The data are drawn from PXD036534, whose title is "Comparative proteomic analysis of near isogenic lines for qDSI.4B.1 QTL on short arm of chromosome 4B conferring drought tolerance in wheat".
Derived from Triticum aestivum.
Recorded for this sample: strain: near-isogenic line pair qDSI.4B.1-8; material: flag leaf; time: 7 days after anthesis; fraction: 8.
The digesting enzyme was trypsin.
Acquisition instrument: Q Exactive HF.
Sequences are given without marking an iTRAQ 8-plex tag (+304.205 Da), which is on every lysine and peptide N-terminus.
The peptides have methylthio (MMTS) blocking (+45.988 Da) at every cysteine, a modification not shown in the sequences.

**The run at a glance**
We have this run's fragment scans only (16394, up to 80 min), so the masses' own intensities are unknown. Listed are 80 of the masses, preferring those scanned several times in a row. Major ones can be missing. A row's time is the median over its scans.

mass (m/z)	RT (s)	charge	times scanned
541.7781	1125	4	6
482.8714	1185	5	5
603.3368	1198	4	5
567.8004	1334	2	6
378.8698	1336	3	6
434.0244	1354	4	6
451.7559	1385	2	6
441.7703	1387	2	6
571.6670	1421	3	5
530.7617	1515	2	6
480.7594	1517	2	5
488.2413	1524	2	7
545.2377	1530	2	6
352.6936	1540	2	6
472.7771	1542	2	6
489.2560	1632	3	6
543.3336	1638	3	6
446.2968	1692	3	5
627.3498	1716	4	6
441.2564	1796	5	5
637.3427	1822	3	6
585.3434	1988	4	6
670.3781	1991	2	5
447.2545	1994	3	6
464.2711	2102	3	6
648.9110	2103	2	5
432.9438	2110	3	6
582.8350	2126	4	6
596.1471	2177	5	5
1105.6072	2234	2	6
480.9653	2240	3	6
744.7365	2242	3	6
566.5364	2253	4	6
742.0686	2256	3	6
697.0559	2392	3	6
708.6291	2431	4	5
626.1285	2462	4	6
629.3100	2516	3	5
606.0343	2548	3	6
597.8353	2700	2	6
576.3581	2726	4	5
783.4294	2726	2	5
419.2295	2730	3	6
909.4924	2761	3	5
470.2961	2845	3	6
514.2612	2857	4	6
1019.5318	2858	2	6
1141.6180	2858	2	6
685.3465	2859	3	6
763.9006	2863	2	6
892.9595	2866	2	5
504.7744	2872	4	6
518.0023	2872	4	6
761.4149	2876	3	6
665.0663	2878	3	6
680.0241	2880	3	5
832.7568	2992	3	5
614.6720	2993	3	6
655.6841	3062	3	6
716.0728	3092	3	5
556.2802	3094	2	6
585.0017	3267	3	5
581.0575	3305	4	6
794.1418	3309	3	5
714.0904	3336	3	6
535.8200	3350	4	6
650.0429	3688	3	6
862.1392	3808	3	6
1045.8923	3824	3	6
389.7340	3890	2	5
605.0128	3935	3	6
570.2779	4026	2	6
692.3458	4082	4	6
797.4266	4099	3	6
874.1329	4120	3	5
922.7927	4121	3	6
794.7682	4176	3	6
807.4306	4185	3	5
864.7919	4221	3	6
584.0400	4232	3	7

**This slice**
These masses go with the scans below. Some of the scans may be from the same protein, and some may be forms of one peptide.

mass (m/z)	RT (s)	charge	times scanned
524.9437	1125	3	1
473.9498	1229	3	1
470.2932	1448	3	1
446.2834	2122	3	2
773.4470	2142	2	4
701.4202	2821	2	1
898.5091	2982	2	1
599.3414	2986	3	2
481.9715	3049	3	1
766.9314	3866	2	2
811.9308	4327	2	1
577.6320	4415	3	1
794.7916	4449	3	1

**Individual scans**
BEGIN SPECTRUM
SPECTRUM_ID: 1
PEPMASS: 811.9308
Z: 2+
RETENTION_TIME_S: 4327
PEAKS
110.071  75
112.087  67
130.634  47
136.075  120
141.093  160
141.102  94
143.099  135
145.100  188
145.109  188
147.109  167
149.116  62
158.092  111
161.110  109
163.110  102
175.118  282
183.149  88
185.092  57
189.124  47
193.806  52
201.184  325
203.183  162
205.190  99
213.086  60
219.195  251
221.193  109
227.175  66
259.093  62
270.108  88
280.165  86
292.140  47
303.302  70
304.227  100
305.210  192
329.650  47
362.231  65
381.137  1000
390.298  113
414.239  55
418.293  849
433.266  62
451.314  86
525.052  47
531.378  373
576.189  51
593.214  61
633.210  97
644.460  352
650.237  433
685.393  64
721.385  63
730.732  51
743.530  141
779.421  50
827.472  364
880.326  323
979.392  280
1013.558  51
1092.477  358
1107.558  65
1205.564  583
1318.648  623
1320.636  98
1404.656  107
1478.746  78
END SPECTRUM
Top hit: LLLVTEGPDGCR
Match confidence: 0.99
Source protein: fructokinase (LOC123150028, A0A3B6RBW2)
Fragment assignments: y1 +R 175.118 | y3 +GC 381.137 | y5 +PD 593.214 | y6 +G 650.237 | y8 +TE 880.326 | y9 +V 979.392 | y10 +L 1092.477 | y11 +L 1205.564 | b1 +L 418.293 | b2 +L 531.378 | b3 +L 644.460 | b4 +V 743.530 | y1-NH3 158.092 | y5-NH3 576.189 | y6-NH3 633.210 | a1 390.298 | int. PD-CO 185.092 | int. PD 213.086 | int. LL 227.175 | int. GPD 270.108 | R-NH3 immonium 112.087 | whole tag 305.210

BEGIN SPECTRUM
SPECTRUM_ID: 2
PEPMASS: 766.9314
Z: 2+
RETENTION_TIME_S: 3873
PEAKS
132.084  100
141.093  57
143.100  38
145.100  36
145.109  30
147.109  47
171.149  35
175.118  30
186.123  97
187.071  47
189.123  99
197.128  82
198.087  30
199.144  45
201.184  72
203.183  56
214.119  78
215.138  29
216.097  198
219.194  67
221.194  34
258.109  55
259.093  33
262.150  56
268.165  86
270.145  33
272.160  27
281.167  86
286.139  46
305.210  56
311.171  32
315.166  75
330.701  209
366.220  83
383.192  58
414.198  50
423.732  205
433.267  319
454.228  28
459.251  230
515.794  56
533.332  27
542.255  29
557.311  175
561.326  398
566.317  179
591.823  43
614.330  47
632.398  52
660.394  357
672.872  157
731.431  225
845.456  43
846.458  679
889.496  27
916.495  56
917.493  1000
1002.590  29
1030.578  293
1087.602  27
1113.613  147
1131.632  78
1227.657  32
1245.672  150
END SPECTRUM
Top hit: QQVADALTNVVA
Match confidence: 0.99
Source protein: fructokinase (LOC123150028, A0A3B6RBW2)
Fragment assignments: y2 +VA 189.123 | b1 +Q 433.267 | b2 +Q 561.326 | b3 +V 660.394 | b4 +A 731.431 | b5 +D 846.458 | b6 +A 917.493 | b7 +L 1030.578 | b8 +T 1131.632 | b9 +N 1245.672 | b8-H2O 1113.613 | b9-H2O 1227.657 | a2 533.332 | a3 632.398 | a6 889.496 | int. VV-CO 171.149 | int. NV-CO 186.123 | int. AD 187.071 | int. LT-H2O 197.128 | int. TN-H2O 198.087 | int. VV 199.144 | int. NV 214.119 | int. LT 215.138 | int. TN 216.097 | int. ADA 258.109 | int. VAD 286.139 | int. TNV 315.166 | int. QVAD 414.198 | whole tag 305.210

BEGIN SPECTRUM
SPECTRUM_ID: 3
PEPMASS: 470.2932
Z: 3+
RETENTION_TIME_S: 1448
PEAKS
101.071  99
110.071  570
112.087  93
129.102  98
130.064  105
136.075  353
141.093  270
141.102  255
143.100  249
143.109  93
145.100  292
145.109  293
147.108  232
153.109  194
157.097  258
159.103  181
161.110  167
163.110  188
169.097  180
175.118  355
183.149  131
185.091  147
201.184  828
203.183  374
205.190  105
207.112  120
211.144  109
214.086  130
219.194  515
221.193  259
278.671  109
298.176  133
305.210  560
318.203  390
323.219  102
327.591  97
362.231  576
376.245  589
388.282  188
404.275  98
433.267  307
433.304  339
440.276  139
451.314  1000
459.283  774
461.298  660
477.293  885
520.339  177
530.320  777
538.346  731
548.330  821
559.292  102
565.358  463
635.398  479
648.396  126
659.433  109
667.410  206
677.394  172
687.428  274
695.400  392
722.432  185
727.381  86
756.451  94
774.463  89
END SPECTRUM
Top hit: ATPLSPSK
Match confidence: 0.85
Source protein: Helicase ATP-binding domain-containing protein (CFC21_093323, A0A9R1LKL2)
Fragment assignments: y1 +K 451.314 | y2 +S 538.346 | y3 +P 635.398 | y3++ 318.203 | y4 +S 722.432 | b1 +A 376.245 | b2 +T 477.293 | b4 +PL 687.428 | b5 +S 774.463 | y1-H2O 433.304 | y2-H2O 520.339 | b2-H2O 459.283 | b5-H2O 756.451 | a4 659.433 | int. PLS 298.176 | whole tag 305.210

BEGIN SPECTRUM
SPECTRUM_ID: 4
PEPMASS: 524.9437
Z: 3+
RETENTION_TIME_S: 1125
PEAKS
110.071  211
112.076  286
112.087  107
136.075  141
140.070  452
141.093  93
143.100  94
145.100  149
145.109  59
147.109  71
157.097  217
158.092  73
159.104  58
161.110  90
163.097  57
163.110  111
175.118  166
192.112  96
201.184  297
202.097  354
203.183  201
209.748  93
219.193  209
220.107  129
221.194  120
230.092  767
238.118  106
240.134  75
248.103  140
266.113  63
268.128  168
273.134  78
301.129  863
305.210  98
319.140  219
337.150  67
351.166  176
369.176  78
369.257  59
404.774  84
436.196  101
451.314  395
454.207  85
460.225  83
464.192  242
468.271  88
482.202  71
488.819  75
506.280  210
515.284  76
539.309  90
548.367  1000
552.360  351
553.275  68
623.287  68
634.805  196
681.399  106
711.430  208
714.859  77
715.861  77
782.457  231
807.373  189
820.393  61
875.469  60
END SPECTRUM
Top hit: YAARPSYGGGGGR
Match confidence: 0.90
Source protein: a variant or close relative of RNA helicase (CFC21_080232, A0A9R1L2T1)
Fragment assignments: y1 +R 175.118 | y6 460.225 | y7 +Y 623.287 | y9 +PS 807.373 | y12++ +AAR 553.275 | b1 +Y 468.271 | b2 +A 539.309 | y1-NH3 158.092 | R-NH3 immonium 112.087 | Y immonium 136.075 | whole tag 305.210

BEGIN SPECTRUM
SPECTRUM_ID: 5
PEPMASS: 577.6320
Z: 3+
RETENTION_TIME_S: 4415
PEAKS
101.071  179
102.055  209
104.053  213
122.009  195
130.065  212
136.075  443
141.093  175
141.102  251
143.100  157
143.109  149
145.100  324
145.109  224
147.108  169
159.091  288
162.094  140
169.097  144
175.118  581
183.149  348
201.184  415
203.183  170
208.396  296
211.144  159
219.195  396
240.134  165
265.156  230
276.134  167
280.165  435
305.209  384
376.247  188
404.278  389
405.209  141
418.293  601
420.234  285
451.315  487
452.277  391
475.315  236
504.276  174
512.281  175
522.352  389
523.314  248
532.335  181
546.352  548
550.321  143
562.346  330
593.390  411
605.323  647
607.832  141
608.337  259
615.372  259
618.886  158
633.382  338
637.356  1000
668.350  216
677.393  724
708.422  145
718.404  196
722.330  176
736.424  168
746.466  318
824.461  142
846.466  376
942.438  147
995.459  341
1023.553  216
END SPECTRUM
Top hit: FANVCGALTVTER
Match confidence: 0.99
Source protein: fructokinase (LOC123150028, A0A3B6RBW2)
Fragment assignments: y1 +R 175.118 | y3 +TE 405.209 | y4 +V 504.276 | y5 +T 605.323 | y6 +L 718.404 | y8 +GA 846.466 | y9 +C 995.459 | b1 +F 452.277 | b2 +A 523.314 | b3 +N 637.356 | b4 +V 736.424 | b6 +CG 942.438 | E immonium 102.055 | whole tag 305.209
Likely also present: AVAMFQALAAK [z=3] - y1 451.315 | b2 475.315 | y2 522.352 | b3 546.352 | y3 593.390 | b4 677.393 | b5 824.461 | b7 1023.553

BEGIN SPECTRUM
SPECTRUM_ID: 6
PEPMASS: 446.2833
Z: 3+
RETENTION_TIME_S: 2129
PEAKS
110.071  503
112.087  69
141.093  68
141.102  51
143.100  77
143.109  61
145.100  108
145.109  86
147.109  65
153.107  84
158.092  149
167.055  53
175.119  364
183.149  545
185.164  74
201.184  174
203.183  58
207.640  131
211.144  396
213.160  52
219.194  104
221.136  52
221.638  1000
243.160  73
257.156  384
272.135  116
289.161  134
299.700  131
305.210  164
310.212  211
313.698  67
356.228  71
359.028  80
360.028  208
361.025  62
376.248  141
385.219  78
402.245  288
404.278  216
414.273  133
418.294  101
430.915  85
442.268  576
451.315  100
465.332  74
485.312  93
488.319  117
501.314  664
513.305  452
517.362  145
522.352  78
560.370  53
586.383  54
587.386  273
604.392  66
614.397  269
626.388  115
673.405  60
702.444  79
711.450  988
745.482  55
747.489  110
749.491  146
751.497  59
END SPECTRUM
Top hit: HAIPIVIGGR
Match confidence: 0.99
Source protein: RNA helicase (CFC21_080232, A0A9R1L2T1)
Fragment assignments: y1 +R 175.119 | y3 +GG 289.161 | y4 +I 402.245 | y5 +V 501.314 | y6 +I 614.397 | y7 +P 711.450 | y7++ 356.228 | b1 +H 442.268 | b1++ 221.638 | b2 +A 513.305 | b2++ 257.156 | b3 +I 626.388 | b3++ 313.698 | y1-NH3 158.092 | y3-NH3 272.135 | y4-NH3 385.219 | a1 414.273 | a2 485.312 | int. IP-CO 183.149 | int. IV-CO 185.164 | int. IP 211.144 | int. IV 213.160 | int. PIV 310.212 | H immonium 110.071 | R-NH3 immonium 112.087 | whole tag 305.210

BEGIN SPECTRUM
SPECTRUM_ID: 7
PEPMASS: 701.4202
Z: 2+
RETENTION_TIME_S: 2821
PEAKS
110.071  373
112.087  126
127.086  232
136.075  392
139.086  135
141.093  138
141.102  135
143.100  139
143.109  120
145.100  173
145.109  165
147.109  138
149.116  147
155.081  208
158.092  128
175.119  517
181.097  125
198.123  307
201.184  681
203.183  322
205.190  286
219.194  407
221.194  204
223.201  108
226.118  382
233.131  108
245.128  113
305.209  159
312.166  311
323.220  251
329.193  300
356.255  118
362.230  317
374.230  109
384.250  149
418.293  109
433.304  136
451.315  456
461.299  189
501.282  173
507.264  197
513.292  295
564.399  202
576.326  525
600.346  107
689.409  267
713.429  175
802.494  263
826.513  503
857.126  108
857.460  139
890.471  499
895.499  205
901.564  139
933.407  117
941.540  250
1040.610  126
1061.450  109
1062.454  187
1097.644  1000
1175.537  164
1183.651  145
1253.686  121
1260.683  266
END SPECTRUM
Top hit: GVDILVATPGR
Match confidence: 0.99
Source protein: RNA helicase (CFC21_080232, A0A9R1L2T1)
Fragment assignments: y1 +R 175.119 | y3 +PG 329.193 | y5 +AT 501.282 | y6 +V 600.346 | y7 +L 713.429 | y8 +I 826.513 | y9 +D 941.540 | y10 +V 1040.610 | b1 +G 362.230 | b2 +V 461.299 | b3 +D 576.326 | b4 +I 689.409 | b5 +L 802.494 | b6 +V 901.564 | y1-NH3 158.092 | y3-NH3 312.166 | a2 433.304 | R-NH3 immonium 112.087

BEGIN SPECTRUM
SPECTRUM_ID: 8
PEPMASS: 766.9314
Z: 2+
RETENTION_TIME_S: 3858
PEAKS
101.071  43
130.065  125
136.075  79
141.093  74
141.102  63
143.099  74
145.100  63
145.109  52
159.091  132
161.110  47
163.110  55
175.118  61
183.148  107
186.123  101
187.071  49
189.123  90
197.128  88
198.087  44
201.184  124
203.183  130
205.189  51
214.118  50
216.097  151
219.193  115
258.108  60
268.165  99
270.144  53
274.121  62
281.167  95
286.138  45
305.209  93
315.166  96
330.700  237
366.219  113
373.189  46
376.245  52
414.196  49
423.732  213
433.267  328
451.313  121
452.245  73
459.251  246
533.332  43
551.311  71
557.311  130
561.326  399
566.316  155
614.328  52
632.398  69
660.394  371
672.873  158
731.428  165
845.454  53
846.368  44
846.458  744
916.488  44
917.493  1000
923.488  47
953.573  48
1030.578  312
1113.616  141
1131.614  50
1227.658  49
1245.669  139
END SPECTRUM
The same precursor as scan 2 and at about the same time. Recurring here: scan 2's b3, b4, b5, b6, b7, b8, b9 and y2.
Top hit: QQVADALTNVVA
Match confidence: 0.99
Source protein: fructokinase (LOC123150028, A0A3B6RBW2)
Fragment assignments: y2 +VA 189.123 | b1 +Q 433.267 | b2 +Q 561.326 | b3 +V 660.394 | b4 +A 731.428 | b5 +D 846.458 | b6 +A 917.493 | b7 +L 1030.578 | b8 +T 1131.614 | b9 +N 1245.669 | b8-H2O 1113.616 | b9-H2O 1227.658 | a2 533.332 | a3 632.398 | int. NV-CO 186.123 | int. AD 187.071 | int. TN-H2O 198.087 | int. NV 214.118 | int. TN 216.097 | int. ADA 258.108 | int. VAD 286.138 | int. TNV 315.166 | int. QVAD 414.196 | Q immonium 101.071 | whole tag 305.209

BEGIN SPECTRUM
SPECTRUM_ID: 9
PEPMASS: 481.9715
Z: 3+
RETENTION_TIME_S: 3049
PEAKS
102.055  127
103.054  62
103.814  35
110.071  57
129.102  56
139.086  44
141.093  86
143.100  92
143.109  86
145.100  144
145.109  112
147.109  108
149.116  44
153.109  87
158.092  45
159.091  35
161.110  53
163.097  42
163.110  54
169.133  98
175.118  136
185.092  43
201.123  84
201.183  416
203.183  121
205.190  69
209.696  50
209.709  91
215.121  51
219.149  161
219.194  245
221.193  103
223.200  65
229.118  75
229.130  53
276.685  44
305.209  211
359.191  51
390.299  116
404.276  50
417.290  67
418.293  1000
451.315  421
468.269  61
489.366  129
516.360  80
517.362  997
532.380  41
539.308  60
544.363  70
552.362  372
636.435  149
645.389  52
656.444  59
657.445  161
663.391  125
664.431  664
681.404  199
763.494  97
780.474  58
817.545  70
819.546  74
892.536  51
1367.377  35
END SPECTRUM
Top hit: LVFVETK
Match confidence: 0.99
Source protein: RNA helicase (CFC21_080232, A0A9R1L2T1)
Fragment assignments: y1 +K 451.315 | y2 +T 552.362 | y2++ 276.685 | y3 +E 681.404 | y4 +V 780.474 | b1 +L 418.293 | b2 +V 517.362 | b3 +F 664.431 | b4 +V 763.494 | b5 +E 892.536 | y3-H2O 663.391 | a1 390.299 | a2 489.366 | a3 636.435 | int. VE-CO 201.123 | int. VE 229.118 | E immonium 102.055 | whole tag 305.209

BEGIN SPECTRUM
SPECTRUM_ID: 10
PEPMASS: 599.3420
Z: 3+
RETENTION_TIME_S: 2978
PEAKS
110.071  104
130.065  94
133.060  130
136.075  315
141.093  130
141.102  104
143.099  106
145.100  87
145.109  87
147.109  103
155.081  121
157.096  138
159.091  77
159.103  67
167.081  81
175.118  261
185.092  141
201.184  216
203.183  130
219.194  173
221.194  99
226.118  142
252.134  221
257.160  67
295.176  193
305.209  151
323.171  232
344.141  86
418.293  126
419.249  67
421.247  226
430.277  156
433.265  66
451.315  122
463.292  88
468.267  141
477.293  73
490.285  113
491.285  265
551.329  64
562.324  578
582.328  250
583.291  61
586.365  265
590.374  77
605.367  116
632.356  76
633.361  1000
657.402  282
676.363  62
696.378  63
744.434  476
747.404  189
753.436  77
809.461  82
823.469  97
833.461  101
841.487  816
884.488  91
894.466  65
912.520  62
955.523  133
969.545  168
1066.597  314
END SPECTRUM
Top hit: WAAPPGAPSAGVGVVR
Match confidence: 0.99
Source protein: RNA helicase (CFC21_080232, A0A9R1L2T1)
Fragment assignments: y1 +R 175.118 | y4 +GVV 430.277 | y6 +GV 586.365 | y7 +A 657.402 | y8 +S 744.434 | y9 +P 841.487 | y9++ 421.247 | y10 +A 912.520 | y11 +G 969.545 | y12 +P 1066.597 | y13++ +P 582.328 | b2 +WA 562.324 | b3 +A 633.361 | b6 +PPG 884.488 | b7 +A 955.523 | y2-NH3 257.160 | y9-H2O 823.469 | b5-H2O 809.461 | a1 463.292 | a3 605.367 | int. PG 155.081 | int. GV 157.096 | int. PS-H2O 167.081 | int. PS 185.092 | int. PGA 226.118 | int. PPG 252.134 | int. APPG 323.171 | W immonium 159.091 | whole tag 305.209

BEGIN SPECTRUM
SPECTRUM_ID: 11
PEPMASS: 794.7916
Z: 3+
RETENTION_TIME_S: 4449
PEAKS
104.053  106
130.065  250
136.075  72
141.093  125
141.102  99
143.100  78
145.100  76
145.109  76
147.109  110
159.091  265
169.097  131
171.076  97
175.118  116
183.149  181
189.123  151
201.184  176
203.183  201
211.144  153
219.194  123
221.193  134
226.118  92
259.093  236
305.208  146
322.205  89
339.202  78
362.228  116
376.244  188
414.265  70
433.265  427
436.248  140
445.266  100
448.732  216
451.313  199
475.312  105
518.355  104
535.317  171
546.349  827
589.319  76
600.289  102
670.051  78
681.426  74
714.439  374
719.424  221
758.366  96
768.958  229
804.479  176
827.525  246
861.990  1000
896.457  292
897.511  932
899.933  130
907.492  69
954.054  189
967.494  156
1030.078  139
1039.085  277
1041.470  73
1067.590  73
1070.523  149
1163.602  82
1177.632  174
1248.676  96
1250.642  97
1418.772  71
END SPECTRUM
Top hit: GAIPALPTRQQVADALTSVVA
Match confidence: 0.99
Source protein: a variant or close relative of fructokinase (LOC123150028, A0A3B6RBW2)
Fragment assignments: y2 +VA 189.123 | b1 +G 362.228 | b2 +A 433.265 | b3 +I 546.349 | b5 +PA 714.439 | b6 +L 827.525 | b11++ 719.424 | b12++ +V 768.958 | b13++ +A 804.479 | b14++ +D 861.990 | b15++ +A 897.511 | b16++ +L 954.054 | b18-H2O++ 1039.085 | a3 518.355 | int. PA-CO 141.102 | int. PA 169.097 | int. IP-CO 183.149 | int. IP 211.144

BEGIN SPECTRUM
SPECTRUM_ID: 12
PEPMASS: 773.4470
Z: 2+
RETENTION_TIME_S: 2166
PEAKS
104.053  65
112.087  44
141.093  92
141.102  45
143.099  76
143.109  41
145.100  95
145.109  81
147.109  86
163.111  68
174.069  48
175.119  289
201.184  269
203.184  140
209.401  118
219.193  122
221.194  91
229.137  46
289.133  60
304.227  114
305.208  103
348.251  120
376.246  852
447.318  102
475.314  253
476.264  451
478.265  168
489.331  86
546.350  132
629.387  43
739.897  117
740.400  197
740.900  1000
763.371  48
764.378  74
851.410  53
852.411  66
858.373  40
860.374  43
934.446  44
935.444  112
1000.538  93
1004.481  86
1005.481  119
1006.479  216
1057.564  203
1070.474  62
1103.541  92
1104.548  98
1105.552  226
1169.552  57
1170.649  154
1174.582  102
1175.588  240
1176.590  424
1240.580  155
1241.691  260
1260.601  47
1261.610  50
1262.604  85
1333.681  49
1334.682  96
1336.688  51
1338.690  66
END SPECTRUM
Top hit: not identified

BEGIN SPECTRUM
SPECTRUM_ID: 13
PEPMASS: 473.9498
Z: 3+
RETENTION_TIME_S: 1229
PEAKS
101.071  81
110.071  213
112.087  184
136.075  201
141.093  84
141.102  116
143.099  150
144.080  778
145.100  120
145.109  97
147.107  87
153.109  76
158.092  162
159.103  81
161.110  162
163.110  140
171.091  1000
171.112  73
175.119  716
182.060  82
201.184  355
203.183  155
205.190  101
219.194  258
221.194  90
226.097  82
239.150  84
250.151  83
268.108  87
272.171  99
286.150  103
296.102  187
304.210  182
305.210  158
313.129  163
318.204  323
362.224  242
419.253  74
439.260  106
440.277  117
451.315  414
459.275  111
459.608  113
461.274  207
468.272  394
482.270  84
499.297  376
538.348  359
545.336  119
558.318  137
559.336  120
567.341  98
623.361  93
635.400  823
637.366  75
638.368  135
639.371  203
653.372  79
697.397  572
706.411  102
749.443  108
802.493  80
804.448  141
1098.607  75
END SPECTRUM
Top hit: YVRPTPVQR
Match confidence: 0.99
Source protein: RNA helicase (CFC21_080232, A0A9R1L2T1)
Fragment assignments: y1 +R 175.119 | y4 +PVQ 499.297 | y4++ 250.151 | y6 +PT 697.397 | b1 +Y 468.272 | b2 +V 567.341 | b3++ +R 362.224 | b5++ +PT 461.274 | b7++ +PV 559.336 | b8++ +Q 623.361 | y1-NH3 158.092 | y2-NH3 286.150 | y4-NH3 482.270 | b3-NH3 706.411 | b4-H2O 802.493 | a1 440.277 | Q immonium 101.071 | R-NH3 immonium 112.087 | Y immonium 136.075 | whole tag 305.210

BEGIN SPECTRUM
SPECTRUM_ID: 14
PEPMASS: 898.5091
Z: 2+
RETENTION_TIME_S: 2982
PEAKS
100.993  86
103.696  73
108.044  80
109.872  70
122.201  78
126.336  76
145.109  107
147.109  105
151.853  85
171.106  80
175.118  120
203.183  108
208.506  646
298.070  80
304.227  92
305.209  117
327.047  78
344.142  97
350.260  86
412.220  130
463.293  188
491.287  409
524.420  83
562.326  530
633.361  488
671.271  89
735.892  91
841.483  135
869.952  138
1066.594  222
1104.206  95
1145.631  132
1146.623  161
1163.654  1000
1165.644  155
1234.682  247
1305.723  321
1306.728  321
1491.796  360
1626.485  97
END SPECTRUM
The same neutral mass as scan 10, at another charge and at about the same time. Recurring here: that scan's b2, b3, y1, y9 and y12.
Top hit: WAAPPGAPSAGVGVVR
Match confidence: 0.90
Source protein: RNA helicase (CFC21_080232, A0A9R1L2T1)
Fragment assignments: y1 +R 175.118 | y9 841.483 | y12 +PGA 1066.594 | y13 +P 1163.654 | y14 +A 1234.682 | y15 +A 1305.723 | b1 +W 491.287 | b2 +A 562.326 | b3 +A 633.361 | y13-H2O 1145.631 | y13-NH3 1146.623 | a1 463.293 | int. PSAGV 412.220 | whole tag 305.209 | y15 iso1 1306.728

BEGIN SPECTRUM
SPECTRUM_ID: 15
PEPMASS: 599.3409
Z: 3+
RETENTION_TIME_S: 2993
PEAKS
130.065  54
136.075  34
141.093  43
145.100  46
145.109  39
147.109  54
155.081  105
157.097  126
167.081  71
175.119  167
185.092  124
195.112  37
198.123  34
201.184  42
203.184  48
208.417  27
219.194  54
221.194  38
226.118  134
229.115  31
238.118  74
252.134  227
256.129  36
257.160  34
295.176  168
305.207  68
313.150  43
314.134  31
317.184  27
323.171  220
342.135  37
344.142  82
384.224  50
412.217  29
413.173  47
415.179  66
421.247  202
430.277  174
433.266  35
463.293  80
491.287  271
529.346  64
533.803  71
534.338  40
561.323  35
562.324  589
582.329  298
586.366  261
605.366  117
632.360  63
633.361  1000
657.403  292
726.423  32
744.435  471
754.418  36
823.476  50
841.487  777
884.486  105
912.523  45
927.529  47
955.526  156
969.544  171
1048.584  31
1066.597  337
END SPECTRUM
Same neutral mass as scan 14, at another charge and at about the same time. Recurring here: that scan's b1, b2, b3, y1, y9 and y12.
Top hit: WAAPPGAPSAGVGVVR
Match confidence: 0.99
Source protein: RNA helicase (CFC21_080232, A0A9R1L2T1)
Fragment assignments: y1 +R 175.119 | y4 +GVV 430.277 | y5 +V 529.346 | y6 +G 586.366 | y7 +A 657.403 | y8 +S 744.435 | y9 +P 841.487 | y9++ 421.247 | y10 +A 912.523 | y11 +G 969.544 | y12 +P 1066.597 | y12++ 533.803 | y13++ +P 582.329 | b1 +W 491.287 | b2 +A 562.324 | b3 +A 633.361 | b6 +PPG 884.486 | b7 +A 955.526 | y2-NH3 257.160 | y8-H2O 726.423 | y9-H2O 823.476 | y12-H2O 1048.584 | a1 463.293 | a2 534.338 | a3 605.366 | a7 927.529 | int. PG 155.081 | int. GV 157.097 | int. PS-H2O 167.081 | int. PS 185.092 | int. PP 195.112 | int. PGA 226.118 | int. APS-H2O 238.118 | int. PPG 252.134 | int. APS 256.129 | int. GAPS 313.150 | int. APPG 323.171 | int. PSAGV 412.217

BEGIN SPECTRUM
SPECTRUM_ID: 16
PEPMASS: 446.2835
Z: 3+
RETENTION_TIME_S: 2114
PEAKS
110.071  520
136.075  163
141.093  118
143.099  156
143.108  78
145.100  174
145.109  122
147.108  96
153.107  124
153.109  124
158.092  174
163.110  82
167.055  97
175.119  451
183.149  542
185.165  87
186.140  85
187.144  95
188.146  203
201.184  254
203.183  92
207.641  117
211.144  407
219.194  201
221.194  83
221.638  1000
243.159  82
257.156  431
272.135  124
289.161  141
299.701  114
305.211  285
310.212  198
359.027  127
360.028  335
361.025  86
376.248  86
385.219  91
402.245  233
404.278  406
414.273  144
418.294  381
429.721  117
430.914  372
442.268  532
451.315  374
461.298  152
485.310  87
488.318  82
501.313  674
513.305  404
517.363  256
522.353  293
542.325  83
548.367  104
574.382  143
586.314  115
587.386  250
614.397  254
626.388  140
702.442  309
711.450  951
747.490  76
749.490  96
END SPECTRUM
The same precursor as scan 6 and at about the same time. Recurring here: that scan's b2++, b3, y1, y3, y4, y5, y6 and y7.
Top hit: HAIPIVIGGR
Match confidence: 0.99
Source protein: RNA helicase (CFC21_080232, A0A9R1L2T1)
Fragment assignments: y1 +R 175.119 | y3 +GG 289.161 | y4 +I 402.245 | y5 +V 501.313 | y6 +I 614.397 | y7 +P 711.450 | b1 +H 442.268 | b1++ 221.638 | b2 +A 513.305 | b2++ 257.156 | b3 +I 626.388 | y1-NH3 158.092 | y3-NH3 272.135 | y4-NH3 385.219 | a1 414.273 | a2 485.310 | int. IP-CO 183.149 | int. IP 211.144 | int. PIV 310.212 | H immonium 110.071 | whole tag 305.211

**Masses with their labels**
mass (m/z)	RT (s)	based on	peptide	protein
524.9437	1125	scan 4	YAARPSYGGGGGR	a variant or close relative of RNA helicase (A0A9R1L2T1)
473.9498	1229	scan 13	YVRPTPVQR	RNA helicase (A0A9R1L2T1)
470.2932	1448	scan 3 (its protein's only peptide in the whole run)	ATPLSPSK	Helicase ATP-binding domain-containing protein (A0A9R1LKL2) (rests on one peptide)
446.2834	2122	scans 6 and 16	HAIPIVIGGR	RNA helicase (A0A9R1L2T1)
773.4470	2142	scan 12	unknown	-
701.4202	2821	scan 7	GVDILVATPGR	RNA helicase (A0A9R1L2T1)
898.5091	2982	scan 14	WAAPPGAPSAGVGVVR	RNA helicase (A0A9R1L2T1)
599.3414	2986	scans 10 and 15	WAAPPGAPSAGVGVVR	RNA helicase (A0A9R1L2T1)
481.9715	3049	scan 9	LVFVETK	RNA helicase (A0A9R1L2T1)
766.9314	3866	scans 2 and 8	QQVADALTNVVA	fructokinase (A0A3B6RBW2)
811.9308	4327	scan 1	LLLVTEGPDGCR	fructokinase (A0A3B6RBW2)
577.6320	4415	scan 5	FANVCGALTVTER	fructokinase (A0A3B6RBW2)
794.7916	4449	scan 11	GAIPALPTRQQVADALTSVVA	a variant or close relative of fructokinase (A0A3B6RBW2)

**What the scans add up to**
- Scans 1, 2, 5, 8 and 11: 4 peptides of fructokinase (LOC123150028, A0A3B6RBW2) or of its close relatives.
- Scans 4, 6, 7, 9, 10, 13, 14, 15 and 16: 6 peptides of RNA helicase (CFC21_080232, A0A9R1L2T1) or of its close relatives.